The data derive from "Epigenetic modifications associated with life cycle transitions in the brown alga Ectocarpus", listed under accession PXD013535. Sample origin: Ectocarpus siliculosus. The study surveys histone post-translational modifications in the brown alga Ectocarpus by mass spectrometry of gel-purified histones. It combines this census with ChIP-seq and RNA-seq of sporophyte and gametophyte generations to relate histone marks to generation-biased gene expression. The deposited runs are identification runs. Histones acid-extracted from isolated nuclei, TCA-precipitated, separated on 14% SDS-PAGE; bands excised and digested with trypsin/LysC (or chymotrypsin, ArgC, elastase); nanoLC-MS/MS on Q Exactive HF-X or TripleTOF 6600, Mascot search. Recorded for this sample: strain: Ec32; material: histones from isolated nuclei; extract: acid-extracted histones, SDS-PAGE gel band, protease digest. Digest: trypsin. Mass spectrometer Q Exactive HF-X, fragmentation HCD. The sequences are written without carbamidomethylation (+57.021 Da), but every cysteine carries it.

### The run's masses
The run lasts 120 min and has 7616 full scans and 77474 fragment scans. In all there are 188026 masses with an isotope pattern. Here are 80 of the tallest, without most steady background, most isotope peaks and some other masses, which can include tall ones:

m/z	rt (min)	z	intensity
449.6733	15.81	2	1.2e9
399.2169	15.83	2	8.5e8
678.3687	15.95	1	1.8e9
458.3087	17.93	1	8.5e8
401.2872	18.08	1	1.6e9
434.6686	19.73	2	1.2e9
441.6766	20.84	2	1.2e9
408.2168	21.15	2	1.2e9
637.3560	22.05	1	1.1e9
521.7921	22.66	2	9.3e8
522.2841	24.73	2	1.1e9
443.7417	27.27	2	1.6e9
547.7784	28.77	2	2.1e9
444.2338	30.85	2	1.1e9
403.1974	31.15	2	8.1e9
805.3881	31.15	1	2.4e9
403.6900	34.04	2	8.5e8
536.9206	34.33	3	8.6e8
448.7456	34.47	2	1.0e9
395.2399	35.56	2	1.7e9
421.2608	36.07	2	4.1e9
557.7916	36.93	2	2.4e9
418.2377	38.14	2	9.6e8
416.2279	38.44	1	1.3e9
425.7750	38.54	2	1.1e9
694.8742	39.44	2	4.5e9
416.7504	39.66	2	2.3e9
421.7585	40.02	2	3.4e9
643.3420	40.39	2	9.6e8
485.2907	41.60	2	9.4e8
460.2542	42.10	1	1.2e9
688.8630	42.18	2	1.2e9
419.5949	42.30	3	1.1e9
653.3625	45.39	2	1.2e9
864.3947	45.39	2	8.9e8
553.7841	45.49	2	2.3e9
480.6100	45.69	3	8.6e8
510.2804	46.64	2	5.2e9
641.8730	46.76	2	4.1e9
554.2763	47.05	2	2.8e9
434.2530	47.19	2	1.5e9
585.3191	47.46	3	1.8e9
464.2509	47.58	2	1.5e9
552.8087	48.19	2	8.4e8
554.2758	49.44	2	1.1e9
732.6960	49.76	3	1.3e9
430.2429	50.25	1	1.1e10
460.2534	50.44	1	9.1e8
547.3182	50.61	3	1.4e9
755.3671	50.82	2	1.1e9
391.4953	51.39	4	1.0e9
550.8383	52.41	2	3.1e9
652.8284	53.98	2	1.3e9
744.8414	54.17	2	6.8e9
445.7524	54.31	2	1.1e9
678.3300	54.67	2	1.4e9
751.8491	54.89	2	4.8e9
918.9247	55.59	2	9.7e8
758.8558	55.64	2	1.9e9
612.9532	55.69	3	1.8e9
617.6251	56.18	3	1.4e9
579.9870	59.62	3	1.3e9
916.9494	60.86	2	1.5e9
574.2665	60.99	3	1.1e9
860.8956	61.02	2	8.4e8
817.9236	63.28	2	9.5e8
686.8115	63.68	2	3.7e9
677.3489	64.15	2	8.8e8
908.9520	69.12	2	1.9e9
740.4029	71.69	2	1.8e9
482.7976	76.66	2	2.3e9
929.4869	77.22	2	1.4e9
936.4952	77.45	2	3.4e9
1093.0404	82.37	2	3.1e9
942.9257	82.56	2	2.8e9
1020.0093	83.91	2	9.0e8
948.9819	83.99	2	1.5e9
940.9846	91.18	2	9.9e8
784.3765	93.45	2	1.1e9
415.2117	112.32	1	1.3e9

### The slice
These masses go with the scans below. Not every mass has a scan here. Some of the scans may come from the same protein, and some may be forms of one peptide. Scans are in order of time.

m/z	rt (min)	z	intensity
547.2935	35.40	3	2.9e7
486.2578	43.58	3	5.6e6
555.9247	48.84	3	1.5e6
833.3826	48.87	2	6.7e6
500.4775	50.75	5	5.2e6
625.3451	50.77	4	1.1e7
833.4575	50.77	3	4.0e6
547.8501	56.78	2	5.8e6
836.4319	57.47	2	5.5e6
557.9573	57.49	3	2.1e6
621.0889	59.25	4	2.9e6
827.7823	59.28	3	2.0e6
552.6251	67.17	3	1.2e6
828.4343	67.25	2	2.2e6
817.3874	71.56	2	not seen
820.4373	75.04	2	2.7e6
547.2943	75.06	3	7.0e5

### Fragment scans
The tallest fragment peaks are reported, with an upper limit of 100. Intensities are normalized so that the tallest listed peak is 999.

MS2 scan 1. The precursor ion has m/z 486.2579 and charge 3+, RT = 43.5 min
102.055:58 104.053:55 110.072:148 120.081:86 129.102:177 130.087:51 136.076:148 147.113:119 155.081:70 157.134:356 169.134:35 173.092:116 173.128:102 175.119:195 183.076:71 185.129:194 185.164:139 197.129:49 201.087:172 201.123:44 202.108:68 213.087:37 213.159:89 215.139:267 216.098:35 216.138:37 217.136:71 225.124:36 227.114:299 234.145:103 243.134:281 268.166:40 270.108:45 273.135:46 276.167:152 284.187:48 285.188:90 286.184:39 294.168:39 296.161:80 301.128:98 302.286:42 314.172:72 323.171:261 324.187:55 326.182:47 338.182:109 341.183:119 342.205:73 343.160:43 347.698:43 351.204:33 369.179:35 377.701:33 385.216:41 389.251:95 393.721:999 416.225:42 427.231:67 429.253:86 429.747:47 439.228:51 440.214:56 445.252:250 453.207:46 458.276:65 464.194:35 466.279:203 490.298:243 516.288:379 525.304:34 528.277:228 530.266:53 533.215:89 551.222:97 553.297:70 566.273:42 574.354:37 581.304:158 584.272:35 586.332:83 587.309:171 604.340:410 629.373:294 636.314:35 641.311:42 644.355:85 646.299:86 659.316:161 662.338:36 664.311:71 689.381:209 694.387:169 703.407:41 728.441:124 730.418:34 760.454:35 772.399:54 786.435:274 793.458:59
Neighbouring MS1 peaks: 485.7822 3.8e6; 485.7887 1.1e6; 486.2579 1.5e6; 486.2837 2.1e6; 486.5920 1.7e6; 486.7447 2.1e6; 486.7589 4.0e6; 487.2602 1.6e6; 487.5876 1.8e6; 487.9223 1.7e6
Candidate peptides:
1. HYYSIVIDYRK - 90%
Explained peaks: imm(H) (110.072) | y1-H2O (129.102) | y1-NH3 (130.087) | imm(Y) (136.076) | y1 (147.113) | a2 (273.135) | y2-NH3 (286.184) | b2 (301.128) | y5++ (347.698) | b3 (464.194) | y3 (466.279) | b4-H2O (533.215) | b4 (551.222) | y4 (581.304) | a5 (636.314) | b5-H2O (646.299) | b5 (664.311) | y5 (694.387) | y6 (793.458)
Likely also present: ELVIAGAAAR [z=2] - y1 (175.119) | b2 (243.134) | b3 (342.205) | y5 (445.252) | y6 (516.288) | y7 (629.373) | y8 (728.441)

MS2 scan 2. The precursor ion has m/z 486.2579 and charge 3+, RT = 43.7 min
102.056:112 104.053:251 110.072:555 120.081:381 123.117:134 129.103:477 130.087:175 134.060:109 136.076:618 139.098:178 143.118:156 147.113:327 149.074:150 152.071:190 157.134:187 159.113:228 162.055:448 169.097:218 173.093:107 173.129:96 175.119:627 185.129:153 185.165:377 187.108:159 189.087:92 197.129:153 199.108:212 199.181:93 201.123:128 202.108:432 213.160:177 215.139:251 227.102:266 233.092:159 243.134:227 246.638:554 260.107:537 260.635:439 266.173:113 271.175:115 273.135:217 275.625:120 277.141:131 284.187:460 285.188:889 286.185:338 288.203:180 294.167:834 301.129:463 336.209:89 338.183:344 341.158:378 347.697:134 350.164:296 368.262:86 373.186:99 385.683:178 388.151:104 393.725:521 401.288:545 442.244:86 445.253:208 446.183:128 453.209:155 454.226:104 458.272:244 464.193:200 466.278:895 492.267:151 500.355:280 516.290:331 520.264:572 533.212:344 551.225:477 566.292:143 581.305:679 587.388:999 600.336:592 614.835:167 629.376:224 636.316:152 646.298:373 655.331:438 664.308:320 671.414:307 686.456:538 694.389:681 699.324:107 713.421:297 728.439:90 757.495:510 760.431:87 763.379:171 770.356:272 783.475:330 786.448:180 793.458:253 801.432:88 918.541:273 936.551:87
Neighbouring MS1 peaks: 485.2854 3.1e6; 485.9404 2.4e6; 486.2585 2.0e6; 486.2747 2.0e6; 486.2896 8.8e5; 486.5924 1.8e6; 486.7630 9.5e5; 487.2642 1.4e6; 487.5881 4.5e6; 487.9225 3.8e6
The same precursor as scan 1 and at about the same time. The peaks in common include that scan's b4, b5, y1, y3, y4, y5, y5++ and y6.
Candidate peptides:
1. HYYSIVIDYRK - 99%
Explained peaks: imm(H) (110.072) | y1-H2O (129.103) | y1-NH3 (130.087) | imm(Y) (136.076) | y1 (147.113) | a2 (273.135) | y2-NH3 (286.185) | b2 (301.129) | y5++ (347.697) | b6-H2O++ (373.186) | b3-H2O (446.183) | b3 (464.193) | y3 (466.278) | b4-H2O (533.212) | b4 (551.225) | y4 (581.305) | a5 (636.316) | b5-H2O (646.298) | b5 (664.308) | y5 (694.389) | b6 (763.379) | y6 (793.458)
Likely also present: ELVIAGAAAR [z=2] - y1 (175.119) | b2 (243.134) | y5 (445.253) | y6 (516.290) | y7 (629.376) | y8 (728.439)

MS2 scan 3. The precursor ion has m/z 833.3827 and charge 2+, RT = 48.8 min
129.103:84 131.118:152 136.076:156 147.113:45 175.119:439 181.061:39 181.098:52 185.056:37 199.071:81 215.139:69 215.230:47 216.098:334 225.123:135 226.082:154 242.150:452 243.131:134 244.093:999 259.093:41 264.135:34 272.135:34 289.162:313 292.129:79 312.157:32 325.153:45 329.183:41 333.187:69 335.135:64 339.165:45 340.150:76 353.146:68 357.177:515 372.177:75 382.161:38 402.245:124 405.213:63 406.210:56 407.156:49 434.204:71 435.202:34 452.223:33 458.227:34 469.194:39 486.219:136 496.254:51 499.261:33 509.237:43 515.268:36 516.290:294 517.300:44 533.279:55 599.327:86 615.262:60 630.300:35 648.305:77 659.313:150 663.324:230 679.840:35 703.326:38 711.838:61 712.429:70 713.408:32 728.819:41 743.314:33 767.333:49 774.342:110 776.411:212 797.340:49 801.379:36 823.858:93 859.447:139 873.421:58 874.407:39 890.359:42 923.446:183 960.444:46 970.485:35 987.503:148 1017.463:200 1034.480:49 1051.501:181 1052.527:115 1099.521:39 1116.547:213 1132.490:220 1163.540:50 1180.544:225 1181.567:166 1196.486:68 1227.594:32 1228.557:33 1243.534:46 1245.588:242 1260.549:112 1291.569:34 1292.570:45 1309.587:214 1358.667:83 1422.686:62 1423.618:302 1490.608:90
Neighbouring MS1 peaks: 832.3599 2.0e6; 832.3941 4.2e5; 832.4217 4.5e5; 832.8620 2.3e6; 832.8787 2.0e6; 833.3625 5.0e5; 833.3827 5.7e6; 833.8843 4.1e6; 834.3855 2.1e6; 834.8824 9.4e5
Candidate peptides:
1. NELEEQM[+15.9949]LM[+15.9949]NLNR - 99%
Explained peaks: y1 (175.119) | EL-CO internal (215.139) | a2 (216.098) | EL-H2O internal (225.123) | b2-H2O (226.082) | EL internal (243.131) | b2 (244.093) | EE internal (259.093) | y2-NH3 (272.135) | y2 (289.162) | a3 (329.183) | b3-H2O (339.165) | b3-NH3 (340.150) | b3 (357.177) | ELE internal (372.177) | y3 (402.245) | a4 (458.227) | b4-NH3 (469.194) | b4 (486.219) | y4-NH3 (499.261) | y4 (516.290) | y5-CH4SO (599.327) | b5 (615.262) | y5 (663.324) | y11-CH4SO++ (679.840) | y11-NH3++ (703.326) | y11++ (711.838) | b6 (743.314) | y6 (776.411) | p-CH4SO++ (801.379) | y7-CH4SO (859.447) | b7 (890.359) | y7 (923.446) | y8-CH4SO (987.503) | y8-NH3 (1034.480) | y8 (1051.501) | y9-CH4SO (1116.547) | y9 (1180.544) | y10-CH4SO (1245.588) | y10-H2O (1291.569) | y10-NH3 (1292.570) | y10 (1309.587) | y11-CH4SO (1358.667)

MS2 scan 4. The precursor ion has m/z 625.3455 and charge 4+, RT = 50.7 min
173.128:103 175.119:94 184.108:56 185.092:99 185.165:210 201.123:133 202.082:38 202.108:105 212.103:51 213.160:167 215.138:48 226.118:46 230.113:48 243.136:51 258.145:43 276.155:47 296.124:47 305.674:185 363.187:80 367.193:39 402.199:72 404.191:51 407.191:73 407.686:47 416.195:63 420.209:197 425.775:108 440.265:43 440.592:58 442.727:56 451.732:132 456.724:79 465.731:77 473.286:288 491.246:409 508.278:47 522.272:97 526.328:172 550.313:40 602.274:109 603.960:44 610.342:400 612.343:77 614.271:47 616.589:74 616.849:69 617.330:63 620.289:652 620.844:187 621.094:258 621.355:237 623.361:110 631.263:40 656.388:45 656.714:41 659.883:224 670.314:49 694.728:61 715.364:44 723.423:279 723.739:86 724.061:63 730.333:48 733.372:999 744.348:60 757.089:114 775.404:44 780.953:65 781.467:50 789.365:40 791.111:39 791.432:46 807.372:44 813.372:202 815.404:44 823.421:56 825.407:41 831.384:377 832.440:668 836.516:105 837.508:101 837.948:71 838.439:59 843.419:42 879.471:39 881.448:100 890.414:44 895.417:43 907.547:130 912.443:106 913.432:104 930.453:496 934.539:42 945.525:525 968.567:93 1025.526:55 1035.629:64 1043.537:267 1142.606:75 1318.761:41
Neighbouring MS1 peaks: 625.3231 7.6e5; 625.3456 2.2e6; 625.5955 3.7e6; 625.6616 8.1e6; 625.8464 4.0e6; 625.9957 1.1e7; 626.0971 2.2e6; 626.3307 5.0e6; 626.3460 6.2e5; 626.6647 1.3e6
Candidate peptides:
1. QTTSNVGHLNKPSVQALIHGLQR - 99%
Explained peaks: y1 (175.119) | b2-H2O (212.103) | b2 (230.113) | y5++ (305.674) | TSNV internal (402.199) | b8-H2O++ (404.191) | y12+++ (440.265) | y4 (473.286) | y5 (610.342) | b6-NH3 (614.271) | p-H2O++++ (620.844) | p-NH3++++ (621.094) | y17+++ (623.361) | y18+++ (656.388) | y12++ (659.883) | b7-H2O (670.314) | y6 (723.423) | y21+++ (757.089) | y14++ (780.953) | b8-H2O (807.372) | b16-NH3++ (823.421) | y7 (836.516) | b17-H2O++ (879.471) | y8 (907.547) | y17++ (934.539) | y12 (1318.761)
Likely also present: LSADKDNSVLVLEAGSEK [z=3] - b2 (201.123) | y2 (276.155) | y3 (363.187) | y4 (420.209) | y5 (491.246) | y6 (620.289) | y7 (733.372) | b8 (831.384) | y8 (832.440) | b9 (930.453) | y9 (945.525) | b10 (1043.537) | b11 (1142.606)

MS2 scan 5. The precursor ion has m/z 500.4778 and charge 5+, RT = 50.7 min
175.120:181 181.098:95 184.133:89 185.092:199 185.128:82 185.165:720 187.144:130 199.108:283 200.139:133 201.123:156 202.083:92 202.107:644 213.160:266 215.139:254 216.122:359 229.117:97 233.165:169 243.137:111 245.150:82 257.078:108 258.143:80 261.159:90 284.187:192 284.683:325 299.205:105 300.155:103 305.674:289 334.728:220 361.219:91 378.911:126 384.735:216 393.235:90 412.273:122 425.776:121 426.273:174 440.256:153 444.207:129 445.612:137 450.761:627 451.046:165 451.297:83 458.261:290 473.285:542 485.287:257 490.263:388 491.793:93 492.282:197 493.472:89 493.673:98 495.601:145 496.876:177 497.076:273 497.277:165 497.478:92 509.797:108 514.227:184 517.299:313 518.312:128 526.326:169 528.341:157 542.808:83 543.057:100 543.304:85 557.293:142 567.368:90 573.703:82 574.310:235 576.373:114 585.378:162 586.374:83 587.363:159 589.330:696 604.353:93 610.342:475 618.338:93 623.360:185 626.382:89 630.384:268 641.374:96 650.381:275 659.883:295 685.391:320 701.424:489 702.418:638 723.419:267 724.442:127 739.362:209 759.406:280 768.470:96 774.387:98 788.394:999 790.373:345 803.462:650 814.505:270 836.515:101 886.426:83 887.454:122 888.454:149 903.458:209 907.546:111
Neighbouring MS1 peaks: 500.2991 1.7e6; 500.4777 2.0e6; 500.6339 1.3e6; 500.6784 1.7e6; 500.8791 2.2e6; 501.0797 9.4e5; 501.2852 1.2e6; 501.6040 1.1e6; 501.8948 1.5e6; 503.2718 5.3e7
Same neutral mass as scan 4, at another charge and at about the same time. Recurring here: that scan's y5, y5++, y6, y7, y8, y12++, y12+++ and y17+++.
Candidate peptides:
1. QTTSNVGHLNKPSVQALIHGLQR - 90%
Explained peaks: y1 (175.120) | y5++ (305.674) | y12+++ (440.256) | y4 (473.285) | p-H2O^5 (496.876) | p-NH3^5 (497.076) | p-NH3^5 iso1 (497.277) | p-NH3^5 iso2 (497.478) | y9-NH3++ (509.797) | b5-H2O (514.227) | y9++ (518.312) | y16+++ (604.353) | y5 (610.342) | y17+++ (623.360) | y12++ (659.883) | y6 (723.419) | y7 (836.515) | y8 (907.546)
Likely also present: AKEDLKIALGALEK [z=3] - b2 (200.139) | b4 (444.207) | y5 (517.299) | b5 (557.293) | y6 (630.384) | b6 (685.391) | y7 (701.424) | y8 (814.505)

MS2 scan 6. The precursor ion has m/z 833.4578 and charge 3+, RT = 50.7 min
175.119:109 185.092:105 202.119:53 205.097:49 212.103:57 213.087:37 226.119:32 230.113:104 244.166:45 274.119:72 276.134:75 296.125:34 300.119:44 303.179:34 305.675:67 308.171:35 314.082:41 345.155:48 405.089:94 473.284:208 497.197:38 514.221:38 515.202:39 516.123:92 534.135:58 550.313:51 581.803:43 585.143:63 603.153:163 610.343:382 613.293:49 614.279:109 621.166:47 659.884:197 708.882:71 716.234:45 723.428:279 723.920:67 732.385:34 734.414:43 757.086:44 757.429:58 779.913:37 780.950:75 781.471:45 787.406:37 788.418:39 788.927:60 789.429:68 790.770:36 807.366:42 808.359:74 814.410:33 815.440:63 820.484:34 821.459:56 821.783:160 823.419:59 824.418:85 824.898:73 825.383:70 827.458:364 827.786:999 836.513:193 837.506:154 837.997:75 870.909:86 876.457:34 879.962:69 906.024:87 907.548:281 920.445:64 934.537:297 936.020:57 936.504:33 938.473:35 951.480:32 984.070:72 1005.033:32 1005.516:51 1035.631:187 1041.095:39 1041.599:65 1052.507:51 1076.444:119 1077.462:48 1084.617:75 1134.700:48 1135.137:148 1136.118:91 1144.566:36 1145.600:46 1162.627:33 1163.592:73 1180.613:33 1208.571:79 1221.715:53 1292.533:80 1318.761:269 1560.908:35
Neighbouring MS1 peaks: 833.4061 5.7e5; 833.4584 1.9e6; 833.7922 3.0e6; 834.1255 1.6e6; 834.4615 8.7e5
Same neutral mass as scan 5, in a different charge state and at about the same time. The peaks in common include that scan's y1, y4, y5, y5++, y6, y7, y8 and y12++.
Candidate peptides:
1. QTTSNVGHLNKPSVQALIHGLQR - 99%
Explained peaks: y1 (175.119) | PS internal (185.092) | a2 (202.119) | b2-H2O (212.103) | b2-NH3 (213.087) | b2 (230.113) | y2 (303.179) | y5++ (305.675) | GHL internal (308.171) | y4 (473.284) | b5-H2O (514.221) | b5-NH3 (515.202) | b11-H2O++ (581.803) | y5 (610.343) | b6-H2O (613.293) | b6-NH3 (614.279) | y12++ (659.884) | y6 (723.428) | b14++ (732.385) | y21+++ (757.086) | y14++ (780.950) | b15-H2O++ (787.406) | y22+++ (790.770) | b8-H2O (807.366) | b8-NH3 (808.359) | b16-NH3++ (823.419) | b8 (825.383) | p-H2O+++ (827.458) | p-NH3+++ (827.786) | y7 (836.513) | y15++ (837.506) | b17-NH3++ (879.962) | y16++ (906.024) | y8 (907.548) | y17++ (934.537) | b18-H2O++ (936.020) | b18-NH3++ (936.504) | b9 (938.473) | y18++ (984.070) | b19-NH3++ (1005.033) | y19++ (1041.095) | y19++ iso1 (1041.599) | b10 (1052.507) | y20++ (1084.617) | y21++ (1135.137) | b22++ (1162.627) | b11-NH3 (1163.592) | b11 (1180.613) | y11 (1221.715) | y12 (1318.761) | y14 (1560.908)

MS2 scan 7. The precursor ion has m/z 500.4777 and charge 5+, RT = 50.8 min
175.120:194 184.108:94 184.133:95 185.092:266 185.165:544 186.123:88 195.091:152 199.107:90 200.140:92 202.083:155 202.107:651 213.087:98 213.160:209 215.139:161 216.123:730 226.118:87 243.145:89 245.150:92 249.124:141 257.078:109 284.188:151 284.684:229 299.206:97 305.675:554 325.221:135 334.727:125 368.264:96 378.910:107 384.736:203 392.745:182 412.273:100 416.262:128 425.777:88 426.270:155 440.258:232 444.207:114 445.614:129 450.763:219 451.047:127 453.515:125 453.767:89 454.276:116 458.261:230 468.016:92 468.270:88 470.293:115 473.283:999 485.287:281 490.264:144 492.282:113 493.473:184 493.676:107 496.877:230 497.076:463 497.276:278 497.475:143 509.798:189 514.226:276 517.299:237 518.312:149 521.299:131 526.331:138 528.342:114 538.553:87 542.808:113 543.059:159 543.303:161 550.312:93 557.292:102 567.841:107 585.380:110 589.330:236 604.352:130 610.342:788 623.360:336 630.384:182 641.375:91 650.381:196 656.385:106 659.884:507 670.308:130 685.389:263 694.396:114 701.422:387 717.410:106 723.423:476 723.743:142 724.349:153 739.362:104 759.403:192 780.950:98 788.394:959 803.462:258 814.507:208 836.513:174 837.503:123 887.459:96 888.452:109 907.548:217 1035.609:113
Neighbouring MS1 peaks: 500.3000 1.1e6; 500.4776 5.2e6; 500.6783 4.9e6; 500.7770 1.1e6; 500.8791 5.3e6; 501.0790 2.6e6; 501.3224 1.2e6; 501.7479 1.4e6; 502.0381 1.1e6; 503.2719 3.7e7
The same precursor as scan 5 and at about the same time. The peaks in common include that scan's y6, y7, y8, y9++, y12++, y12+++, y16+++ and y17+++.
Candidate peptides:
1. QTTSNVGHLNKPSVQALIHGLQR - 99%
Explained peaks: y1 (175.120) | b2-NH3 (213.087) | y5++ (305.675) | y3 (416.262) | QALI internal (426.270) | y12+++ (440.258) | y8++ (454.276) | y4 (473.283) | p-H2O^5 (496.877) | p-NH3^5 (497.076) | p-NH3^5 iso1 (497.276) | p-NH3^5 iso2 (497.475) | y9-NH3++ (509.798) | b5-H2O (514.226) | y9++ (518.312) | y10++ (567.841) | y16+++ (604.352) | y5 (610.342) | y17+++ (623.360) | y18+++ (656.385) | y12++ (659.884) | y19+++ (694.396) | y6 (723.423) | y14++ (780.950) | y7 (836.513) | y15++ (837.503) | y8 (907.548) | y9 (1035.609)
Likely also present: AKEDLKIALGALEK [z=3] - b2 (200.140) | b4 (444.207) | y5 (517.299) | b5 (557.292) | y6 (630.384) | b6 (685.389) | y7 (701.422) | y8 (814.507)

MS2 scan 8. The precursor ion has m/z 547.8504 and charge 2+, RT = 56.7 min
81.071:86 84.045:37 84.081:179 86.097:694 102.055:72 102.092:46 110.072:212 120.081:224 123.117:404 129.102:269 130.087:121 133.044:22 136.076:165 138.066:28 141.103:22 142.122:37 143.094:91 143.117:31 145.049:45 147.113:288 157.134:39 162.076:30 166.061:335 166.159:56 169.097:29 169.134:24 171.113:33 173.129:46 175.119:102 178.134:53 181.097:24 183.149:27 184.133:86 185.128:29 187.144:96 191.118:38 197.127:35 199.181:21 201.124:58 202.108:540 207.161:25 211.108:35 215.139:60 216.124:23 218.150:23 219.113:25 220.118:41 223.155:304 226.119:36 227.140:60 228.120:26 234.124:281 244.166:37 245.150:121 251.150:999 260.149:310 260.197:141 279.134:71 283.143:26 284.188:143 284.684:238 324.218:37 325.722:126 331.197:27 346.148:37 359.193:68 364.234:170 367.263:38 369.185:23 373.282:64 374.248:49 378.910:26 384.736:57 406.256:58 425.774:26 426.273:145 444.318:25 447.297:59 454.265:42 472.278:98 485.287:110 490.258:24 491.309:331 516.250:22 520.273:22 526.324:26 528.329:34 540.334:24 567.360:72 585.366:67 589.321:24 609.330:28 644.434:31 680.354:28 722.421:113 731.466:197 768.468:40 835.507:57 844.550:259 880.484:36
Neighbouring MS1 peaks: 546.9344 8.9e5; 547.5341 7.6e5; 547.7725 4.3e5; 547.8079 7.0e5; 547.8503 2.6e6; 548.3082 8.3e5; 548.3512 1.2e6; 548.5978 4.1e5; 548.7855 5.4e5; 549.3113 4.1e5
Candidate peptides:
1. LHISSLALLK - 99%
Explained peaks: imm(K-NH3) (84.081) | imm(L/I) (86.097) | imm(H) (110.072) | y1-H2O (129.102) | y1-NH3 (130.087) | y1 (147.113) | a2 (223.155) | b2 (251.150) | y2 (260.197) | SSLA internal (359.193) | b3 (364.234) | y3 (373.282) | y4 (444.318) | y9++ (491.309) | y6 (644.434) | b7 (722.421) | y7 (731.466) | b8 (835.507) | y8 (844.550)

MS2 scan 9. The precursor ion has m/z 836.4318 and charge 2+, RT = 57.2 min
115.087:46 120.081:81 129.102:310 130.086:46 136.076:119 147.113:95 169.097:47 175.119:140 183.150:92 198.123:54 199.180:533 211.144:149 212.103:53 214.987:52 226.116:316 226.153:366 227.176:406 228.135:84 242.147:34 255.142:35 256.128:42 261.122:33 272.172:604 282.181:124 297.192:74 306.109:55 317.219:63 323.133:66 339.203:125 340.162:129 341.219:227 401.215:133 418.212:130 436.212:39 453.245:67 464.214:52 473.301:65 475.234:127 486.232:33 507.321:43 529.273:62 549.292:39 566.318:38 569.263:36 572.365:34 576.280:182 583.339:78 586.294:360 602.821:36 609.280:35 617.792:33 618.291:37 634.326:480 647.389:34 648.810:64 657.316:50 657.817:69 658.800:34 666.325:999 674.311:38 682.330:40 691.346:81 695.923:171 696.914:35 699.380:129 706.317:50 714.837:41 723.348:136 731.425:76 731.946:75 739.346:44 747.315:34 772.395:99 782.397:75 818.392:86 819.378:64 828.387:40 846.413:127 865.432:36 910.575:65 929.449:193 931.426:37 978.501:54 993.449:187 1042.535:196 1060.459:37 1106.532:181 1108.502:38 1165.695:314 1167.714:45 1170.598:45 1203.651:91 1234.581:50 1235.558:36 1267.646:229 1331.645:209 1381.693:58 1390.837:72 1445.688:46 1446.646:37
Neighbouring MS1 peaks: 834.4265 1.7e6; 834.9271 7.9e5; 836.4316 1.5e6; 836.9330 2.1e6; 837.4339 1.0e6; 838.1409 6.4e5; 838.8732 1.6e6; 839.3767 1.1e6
Candidate peptides:
1. LINPQLM[+15.9949]M[+15.9949]LGQEPR - 99%
Explained peaks: y1 (175.119) | a2 (199.180) | NP internal (212.103) | b2 (227.176) | IN internal (228.135) | y2-NH3 (255.142) | y2 (272.172) | PQL internal (339.203) | NPQ internal (340.162) | b3 (341.219) | y3 (401.215) | INPQ internal (453.245) | y4 (529.273) | y5-NH3 (569.263) | y5 (586.294) | y10-NH3++ (609.280) | y11-CH4SO++ (634.326) | y11-H2O++ (657.316) | y11-NH3++ (657.817) | y11++ (666.325) | y12-CH4SO++ (691.346) | y6 (699.380) | y12-NH3++ (714.837) | y12++ (723.348) | y7 (846.413) | y8-CH4SO (929.449) | y8 (993.449) | y9-CH4SO (1042.535) | y9 (1106.532) | y10-CH4SO (1170.598) | y10 (1234.581) | y11-CH4SO (1267.646) | y11 (1331.645) | y12-CH4SO (1381.693) | y12 (1445.688)

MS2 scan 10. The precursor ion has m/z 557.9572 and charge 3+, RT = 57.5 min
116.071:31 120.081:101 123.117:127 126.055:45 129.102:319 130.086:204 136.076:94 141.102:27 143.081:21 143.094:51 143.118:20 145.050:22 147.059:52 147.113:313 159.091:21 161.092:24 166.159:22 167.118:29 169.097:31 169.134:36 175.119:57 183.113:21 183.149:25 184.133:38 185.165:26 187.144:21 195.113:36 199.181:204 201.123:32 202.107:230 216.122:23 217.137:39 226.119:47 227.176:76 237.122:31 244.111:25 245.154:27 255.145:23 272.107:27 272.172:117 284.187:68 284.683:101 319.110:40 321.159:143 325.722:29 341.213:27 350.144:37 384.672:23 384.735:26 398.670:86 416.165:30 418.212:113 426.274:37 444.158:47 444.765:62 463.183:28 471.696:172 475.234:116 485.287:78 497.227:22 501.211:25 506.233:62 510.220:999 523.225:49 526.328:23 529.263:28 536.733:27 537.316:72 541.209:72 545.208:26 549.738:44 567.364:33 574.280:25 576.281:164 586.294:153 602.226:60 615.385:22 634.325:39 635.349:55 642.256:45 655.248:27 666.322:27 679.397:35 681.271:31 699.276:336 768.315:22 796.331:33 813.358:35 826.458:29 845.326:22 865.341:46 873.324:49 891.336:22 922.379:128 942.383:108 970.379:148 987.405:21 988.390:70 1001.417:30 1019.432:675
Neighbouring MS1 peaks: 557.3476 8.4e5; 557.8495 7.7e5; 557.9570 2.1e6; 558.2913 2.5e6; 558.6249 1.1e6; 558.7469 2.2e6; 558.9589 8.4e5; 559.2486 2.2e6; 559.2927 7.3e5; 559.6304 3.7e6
The same neutral mass as scan 9, at another charge and at about the same time. Shared peaks include scan 9's b2, b3, y1, y2, y4, y5 and y11++.
Candidate peptides:
1. LINPQLM[+15.9949]M[+15.9949]LGQEPR - 90%
Explained peaks: y1 (175.119) | a2 (199.181) | b2 (227.176) | y2-NH3 (255.145) | y2 (272.172) | b3 (341.213) | y8++ (497.227) | y4 (529.263) | y5 (586.294) | y11-CH4SO++ (634.325) | y11++ (666.322) | b7 (826.458)

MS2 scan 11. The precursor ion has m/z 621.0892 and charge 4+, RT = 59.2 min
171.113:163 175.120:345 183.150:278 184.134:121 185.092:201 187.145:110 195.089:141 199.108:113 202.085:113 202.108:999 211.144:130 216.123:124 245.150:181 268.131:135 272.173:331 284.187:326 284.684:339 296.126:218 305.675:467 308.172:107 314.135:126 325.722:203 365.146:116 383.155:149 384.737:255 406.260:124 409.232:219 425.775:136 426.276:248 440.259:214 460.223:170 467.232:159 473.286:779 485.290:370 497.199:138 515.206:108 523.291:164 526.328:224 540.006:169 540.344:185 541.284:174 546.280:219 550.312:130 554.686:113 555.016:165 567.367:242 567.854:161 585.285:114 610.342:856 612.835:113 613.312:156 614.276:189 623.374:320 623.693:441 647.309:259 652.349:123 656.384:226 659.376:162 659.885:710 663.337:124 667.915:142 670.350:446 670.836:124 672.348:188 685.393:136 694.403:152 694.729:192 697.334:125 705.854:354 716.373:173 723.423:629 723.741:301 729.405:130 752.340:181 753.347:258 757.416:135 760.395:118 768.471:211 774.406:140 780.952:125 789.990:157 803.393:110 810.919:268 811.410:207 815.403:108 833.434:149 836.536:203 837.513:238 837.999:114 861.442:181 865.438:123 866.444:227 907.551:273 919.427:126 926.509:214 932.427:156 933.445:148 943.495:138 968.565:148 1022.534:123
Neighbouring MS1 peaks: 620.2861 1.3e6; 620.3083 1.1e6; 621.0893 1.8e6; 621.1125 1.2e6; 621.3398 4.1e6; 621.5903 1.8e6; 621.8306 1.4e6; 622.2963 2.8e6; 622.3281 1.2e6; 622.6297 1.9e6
Relative to scan 6, the neutral mass is about 17.02 Da lighter. Recurring here: that scan's y1, y4, y5, y5++, y6, y8, y12++ and y14++.
Candidate peptides:
1. [-17.0265]-QTTSNVGHLNKPSVQALIHGLQR - 99%
Explained peaks: y1 (175.120) | a2 (185.092) | b3-H2O (296.126) | y5++ (305.675) | GHL internal (308.172) | b3 (314.135) | b4-H2O (383.155) | y12+++ (440.259) | y4 (473.286) | b5-H2O (497.199) | b5 (515.206) | y5 (610.342) | b6 (614.276) | y18+++ (656.384) | y12++ (659.885) | b19+++ (670.350) | y19+++ (694.403) | y6 (723.423) | y14++ (780.952) | y8 (907.551)

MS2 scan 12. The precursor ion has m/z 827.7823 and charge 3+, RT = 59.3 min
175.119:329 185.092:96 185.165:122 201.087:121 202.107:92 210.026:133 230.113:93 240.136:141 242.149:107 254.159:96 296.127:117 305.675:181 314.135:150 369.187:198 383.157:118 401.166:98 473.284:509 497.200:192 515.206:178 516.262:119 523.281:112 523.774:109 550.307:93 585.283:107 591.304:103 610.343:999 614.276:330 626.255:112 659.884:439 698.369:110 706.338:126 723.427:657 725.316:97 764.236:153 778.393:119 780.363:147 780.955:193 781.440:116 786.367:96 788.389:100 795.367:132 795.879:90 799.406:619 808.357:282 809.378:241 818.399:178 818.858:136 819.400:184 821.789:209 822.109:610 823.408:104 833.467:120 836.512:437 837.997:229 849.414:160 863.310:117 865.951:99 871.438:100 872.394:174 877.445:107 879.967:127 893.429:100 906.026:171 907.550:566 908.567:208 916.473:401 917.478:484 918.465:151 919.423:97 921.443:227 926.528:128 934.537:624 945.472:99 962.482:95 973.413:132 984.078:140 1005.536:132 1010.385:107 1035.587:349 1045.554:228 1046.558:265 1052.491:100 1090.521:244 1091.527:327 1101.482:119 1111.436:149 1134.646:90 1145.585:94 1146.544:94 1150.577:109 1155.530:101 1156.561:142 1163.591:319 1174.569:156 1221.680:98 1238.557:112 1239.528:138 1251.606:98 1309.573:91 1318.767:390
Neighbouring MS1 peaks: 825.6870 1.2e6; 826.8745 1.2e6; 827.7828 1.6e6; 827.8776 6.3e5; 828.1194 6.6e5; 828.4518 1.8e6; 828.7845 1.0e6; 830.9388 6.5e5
The same neutral mass as scan 11, at another charge and at about the same time. Shared peaks include scan 11's y1, y4, y5, y5++, y6, y8, y12++ and y14++.
Candidate peptides:
1. [-17.0265]-QTTSNVGHLNKPSVQALIHGLQR - 99%
Explained peaks: y1 (175.119) | a2 (185.092) | LQ internal (242.149) | b3-H2O (296.127) | y5++ (305.675) | b3 (314.135) | b4-H2O (383.157) | b4 (401.166) | y4 (473.284) | b5-H2O (497.200) | b5 (515.206) | y5 (610.343) | b6 (614.276) | y12++ (659.884) | y6 (723.427) | a8 (780.363) | y14++ (780.955) | b8 (808.357) | p-H2O+++ (821.789) | p-NH3+++ (822.109) | y7 (836.512) | b17++ (879.967) | y16++ (906.026) | y8 (907.550) | b9 (921.443) | y17++ (934.537) | y18++ (984.078) | b11-NH3 (1146.544) | b11 (1163.591) | y12 (1318.767)

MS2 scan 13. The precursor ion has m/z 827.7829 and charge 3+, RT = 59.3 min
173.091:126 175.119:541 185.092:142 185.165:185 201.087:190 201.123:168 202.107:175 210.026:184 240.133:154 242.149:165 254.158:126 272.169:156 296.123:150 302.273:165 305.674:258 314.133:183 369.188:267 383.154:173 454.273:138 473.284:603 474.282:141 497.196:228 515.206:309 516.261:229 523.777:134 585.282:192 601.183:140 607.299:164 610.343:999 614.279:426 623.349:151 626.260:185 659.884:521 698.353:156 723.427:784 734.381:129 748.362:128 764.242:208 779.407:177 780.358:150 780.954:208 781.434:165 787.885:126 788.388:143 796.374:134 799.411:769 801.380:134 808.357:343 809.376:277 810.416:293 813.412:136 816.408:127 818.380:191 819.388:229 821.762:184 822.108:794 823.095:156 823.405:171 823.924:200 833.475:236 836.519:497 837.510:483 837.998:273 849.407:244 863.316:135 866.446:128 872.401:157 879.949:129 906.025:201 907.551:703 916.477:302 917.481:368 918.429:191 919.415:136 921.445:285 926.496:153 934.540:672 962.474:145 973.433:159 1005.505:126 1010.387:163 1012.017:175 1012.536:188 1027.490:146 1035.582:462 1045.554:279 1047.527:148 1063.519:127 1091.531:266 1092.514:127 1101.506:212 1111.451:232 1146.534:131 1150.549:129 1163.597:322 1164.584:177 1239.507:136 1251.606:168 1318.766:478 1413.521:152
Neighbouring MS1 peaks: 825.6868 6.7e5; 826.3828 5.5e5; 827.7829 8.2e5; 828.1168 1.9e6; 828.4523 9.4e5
The same neutral mass as scan 11, at another charge and at about the same time. The peaks in common include scan 11's y1, y4, y5, y5++, y6, y8, y12++ and y14++.
Candidate peptides:
1. [-17.0265]-QTTSNVGHLNKPSVQALIHGLQR - 99%
Explained peaks: y1 (175.119) | a2 (185.092) | LQ internal (242.149) | b3-H2O (296.123) | y5++ (305.674) | b3 (314.133) | b4-H2O (383.154) | y8++ (454.273) | y4 (473.284) | b5-H2O (497.196) | b5 (515.206) | y5 (610.343) | b6 (614.279) | y12++ (659.884) | y6 (723.427) | y14++ (780.954) | b15++ (787.885) | b15++ iso1 (788.388) | b8 (808.357) | p-NH3+++ (822.108) | b16++ (823.405) | y7 (836.519) | y15++ (837.510) | b17++ (879.949) | y16++ (906.025) | y8 (907.551) | b9 (921.445) | y17++ (934.540) | b11-NH3 (1146.534) | b11 (1163.597) | y12 (1318.766)

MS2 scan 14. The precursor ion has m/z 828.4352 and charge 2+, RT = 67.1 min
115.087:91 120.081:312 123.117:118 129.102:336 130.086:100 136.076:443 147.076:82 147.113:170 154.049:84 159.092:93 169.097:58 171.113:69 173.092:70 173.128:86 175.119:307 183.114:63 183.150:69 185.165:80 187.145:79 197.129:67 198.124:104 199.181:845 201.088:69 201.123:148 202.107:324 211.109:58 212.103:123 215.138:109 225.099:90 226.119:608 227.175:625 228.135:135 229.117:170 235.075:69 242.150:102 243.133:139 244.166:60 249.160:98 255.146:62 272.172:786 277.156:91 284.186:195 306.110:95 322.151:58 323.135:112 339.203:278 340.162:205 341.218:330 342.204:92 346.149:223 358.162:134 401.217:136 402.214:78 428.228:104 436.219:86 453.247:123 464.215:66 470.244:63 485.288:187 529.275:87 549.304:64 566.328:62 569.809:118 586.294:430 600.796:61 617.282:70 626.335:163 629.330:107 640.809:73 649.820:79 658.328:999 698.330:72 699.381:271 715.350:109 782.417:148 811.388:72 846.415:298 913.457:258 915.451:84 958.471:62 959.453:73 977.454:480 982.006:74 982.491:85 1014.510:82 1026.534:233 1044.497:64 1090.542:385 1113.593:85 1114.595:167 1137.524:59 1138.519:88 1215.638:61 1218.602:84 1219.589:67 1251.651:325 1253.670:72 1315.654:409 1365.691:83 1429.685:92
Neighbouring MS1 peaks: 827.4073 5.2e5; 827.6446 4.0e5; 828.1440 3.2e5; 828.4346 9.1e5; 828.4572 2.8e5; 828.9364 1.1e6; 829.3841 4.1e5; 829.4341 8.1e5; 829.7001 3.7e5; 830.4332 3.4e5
Against scan 9, the neutral mass is about 15.99 Da lighter. Shared peaks include scan 9's b3, y1, y2, y3, y4, y5, y6 and y7. Shifted by that mass, divided by the ion's charge: scan 9's y8 to 977.454, y9 to 1090.542, y10 to 1218.602, y11 to 1315.654, y11++ to 658.328.
Candidate peptides:
1. LINPQLMM[+15.9949]LGQEPR - 98%
Explained peaks: LG internal (171.113) | y1 (175.119) | PQ-CO internal (198.124) | a2 (199.181) | NP internal (212.103) | PQ internal (226.119) | b2 (227.175) | IN internal (228.135) | QL internal (242.150) | y2-NH3 (255.146) | y2 (272.172) | PQL internal (339.203) | NPQ internal (340.162) | b3 (341.218) | y3 (401.217) | INPQ internal (453.247) | PQLM internal (470.244) | y4 (529.275) | b5-NH3 (549.304) | b5 (566.328) | y5 (586.294) | y10-H2O++ (600.796) | PQLMM[+15.9949] internal (617.282) | y11-NH3++ (649.820) | y11++ (658.328) | y6 (699.381) | y12++ (715.350) | y7-CH4SO (782.417) | y7 (846.415) | y8-CH4SO (913.457) | y8-H2O (959.453) | y8 (977.454) | y9-CH4SO (1026.534) | y9 (1090.542) | y10 (1218.602) | y11-CH4SO (1251.651) | y11 (1315.654) | y12-CH4SO (1365.691) | y12 (1429.685)

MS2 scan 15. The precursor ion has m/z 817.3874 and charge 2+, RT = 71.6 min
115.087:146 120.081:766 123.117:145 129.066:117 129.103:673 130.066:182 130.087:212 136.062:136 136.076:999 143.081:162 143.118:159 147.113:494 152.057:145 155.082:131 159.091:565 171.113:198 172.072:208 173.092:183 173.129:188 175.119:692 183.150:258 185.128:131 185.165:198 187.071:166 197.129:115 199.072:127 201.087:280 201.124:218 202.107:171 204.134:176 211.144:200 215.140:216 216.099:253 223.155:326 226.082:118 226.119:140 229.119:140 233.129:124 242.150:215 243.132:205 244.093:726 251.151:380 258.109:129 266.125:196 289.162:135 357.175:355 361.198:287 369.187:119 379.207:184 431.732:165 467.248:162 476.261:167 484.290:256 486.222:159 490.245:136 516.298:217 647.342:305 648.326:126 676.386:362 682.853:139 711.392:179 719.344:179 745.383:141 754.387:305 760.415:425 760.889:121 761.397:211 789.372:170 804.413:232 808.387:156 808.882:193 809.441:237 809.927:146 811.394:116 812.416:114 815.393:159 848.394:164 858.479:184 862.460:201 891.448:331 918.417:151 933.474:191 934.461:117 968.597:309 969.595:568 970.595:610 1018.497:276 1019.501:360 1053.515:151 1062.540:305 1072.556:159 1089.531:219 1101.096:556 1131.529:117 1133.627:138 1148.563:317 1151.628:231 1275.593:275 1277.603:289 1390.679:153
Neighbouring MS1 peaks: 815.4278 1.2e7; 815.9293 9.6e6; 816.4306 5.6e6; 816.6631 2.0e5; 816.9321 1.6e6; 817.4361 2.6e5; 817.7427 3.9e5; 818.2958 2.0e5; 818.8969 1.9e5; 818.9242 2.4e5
Against scan 3, the neutral mass is about 31.99 Da lighter. Recurring here: scan 3's b2, b3, b4, y1, y2 and y4. Shifted by that mass: scan 3's y7 to 891.448, y8 to 1019.501, y9 to 1148.563, y10 to 1277.603.
Candidate peptides:
1. NELEEQMLMNLNR - 99%
Explained peaks: y1 (175.119) | a2 (216.099) | b2-H2O (226.082) | b2 (244.093) | y2 (289.162) | b3 (357.175) | b4 (486.222) | y4 (516.298) | y5 (647.342) | y6 (760.415) | p-H2O++ (808.387) | p-NH3++ (808.882) | y7 (891.448) | y8 (1019.501) | y9-NH3 (1131.529) | y9 (1148.563) | y10 (1277.603) | y11 (1390.679)
Likely also present: HQLPSIWAELGEAGLESGHAYGK [z=3] - y1 (147.113) | y2 (204.134) | b2 (266.125) | b3 (379.207) | b4 (476.261) | y7 (719.344) | y8 (848.394) | b7 (862.460) | y10 (1018.497) | b9 (1062.540) | y11 (1089.531) | y13 (1275.593)

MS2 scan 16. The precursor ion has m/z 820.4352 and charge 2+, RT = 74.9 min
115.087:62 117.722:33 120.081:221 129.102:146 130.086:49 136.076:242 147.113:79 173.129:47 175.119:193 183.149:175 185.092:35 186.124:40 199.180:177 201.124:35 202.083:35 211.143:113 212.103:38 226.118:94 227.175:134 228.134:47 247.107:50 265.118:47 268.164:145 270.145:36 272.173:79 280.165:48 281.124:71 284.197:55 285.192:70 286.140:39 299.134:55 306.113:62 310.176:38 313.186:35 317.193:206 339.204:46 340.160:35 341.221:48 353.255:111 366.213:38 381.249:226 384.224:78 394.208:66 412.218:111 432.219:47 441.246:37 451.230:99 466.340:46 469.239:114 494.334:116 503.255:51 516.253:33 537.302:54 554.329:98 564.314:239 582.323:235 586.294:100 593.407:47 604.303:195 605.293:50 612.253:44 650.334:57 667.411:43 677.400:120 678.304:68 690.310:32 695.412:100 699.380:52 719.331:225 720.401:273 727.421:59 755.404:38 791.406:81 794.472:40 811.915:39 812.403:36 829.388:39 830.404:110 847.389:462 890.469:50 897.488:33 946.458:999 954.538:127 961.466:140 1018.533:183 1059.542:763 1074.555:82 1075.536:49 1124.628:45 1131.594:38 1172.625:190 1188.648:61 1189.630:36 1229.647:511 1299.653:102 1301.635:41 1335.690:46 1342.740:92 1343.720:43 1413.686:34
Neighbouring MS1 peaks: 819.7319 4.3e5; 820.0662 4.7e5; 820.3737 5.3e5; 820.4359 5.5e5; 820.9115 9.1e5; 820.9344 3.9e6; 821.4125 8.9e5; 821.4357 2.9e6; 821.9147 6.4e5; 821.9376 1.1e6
Compared with scan 14, this peptide measures about 16.00 Da lighter. Shared peaks include that scan's b2, b3, y1, y2, y5 and y6. Moved by the same mass, divided by the ion's charge: that scan's y7 to 830.404, y8 to 961.466, y9 to 1074.555, y11 to 1299.653, y11++ to 650.334.
Candidate peptides:
1. LINPQLMMLGQEPR - 90%
Explained peaks: y1 (175.119) | a2 (199.180) | b2 (227.175) | y2 (272.173) | b3 (341.221) | y5 (586.294) | y11++ (650.334) | y6 (699.380) | p-NH3++ (811.915) | y7-H2O (812.403) | y7 (830.404) | y8 (961.466) | y9 (1074.555) | y11 (1299.653) | y12 (1413.686)
Likely also present: GTM[+15.9949]FGIGAVLGGM[+15.9949]IER [z=2] - b3 (306.113) | y7 (791.406) | y10 (1018.533) | y12 (1188.648)

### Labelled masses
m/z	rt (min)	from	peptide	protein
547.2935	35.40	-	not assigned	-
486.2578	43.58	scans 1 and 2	HYYSIVIDYRK	26S proteasome regulatory subunit (D7FTN9)
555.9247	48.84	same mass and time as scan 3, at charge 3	NELEEQM[+15.9949]LM[+15.9949]NLNR	26S proteasome regulatory subunit (D7FTN9)
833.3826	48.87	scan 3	NELEEQM[+15.9949]LM[+15.9949]NLNR	26S proteasome regulatory subunit (D7FTN9)
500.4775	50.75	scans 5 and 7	QTTSNVGHLNKPSVQALIHGLQR	26S proteasome regulatory subunit (D7FTN9)
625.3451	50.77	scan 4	QTTSNVGHLNKPSVQALIHGLQR	26S proteasome regulatory subunit (D7FTN9)
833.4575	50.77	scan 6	QTTSNVGHLNKPSVQALIHGLQR	26S proteasome regulatory subunit (D7FTN9)
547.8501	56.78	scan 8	LHISSLALLK	26S proteasome regulatory subunit (D7FTN9)
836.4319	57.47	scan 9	LINPQLM[+15.9949]M[+15.9949]LGQEPR	26S proteasome regulatory subunit (D7FTN9)
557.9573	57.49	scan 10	LINPQLM[+15.9949]M[+15.9949]LGQEPR	26S proteasome regulatory subunit (D7FTN9)
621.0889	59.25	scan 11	[-17.0265]-QTTSNVGHLNKPSVQALIHGLQR	26S proteasome regulatory subunit (D7FTN9)
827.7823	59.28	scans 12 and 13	[-17.0265]-QTTSNVGHLNKPSVQALIHGLQR	26S proteasome regulatory subunit (D7FTN9)
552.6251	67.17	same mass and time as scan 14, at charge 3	LINPQLMM[+15.9949]LGQEPR	26S proteasome regulatory subunit (D7FTN9)
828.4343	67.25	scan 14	LINPQLMM[+15.9949]LGQEPR	26S proteasome regulatory subunit (D7FTN9)
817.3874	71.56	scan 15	NELEEQMLMNLNR	26S proteasome regulatory subunit (D7FTN9)
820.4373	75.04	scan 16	LINPQLMMLGQEPR	26S proteasome regulatory subunit (D7FTN9)
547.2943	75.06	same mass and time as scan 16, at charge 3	LINPQLMMLGQEPR	26S proteasome regulatory subunit (D7FTN9)

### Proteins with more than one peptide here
- Scans 1, 2, 3, 4, 5, 6, 7, 8, 9, 10, 11, 12, 13, 14, 15 and 16: 5 peptides of 26S proteasome regulatory subunit (Esi_0253_0009, D7FTN9). These scans cover residues 31-40 and 162-222 of its 309 residues.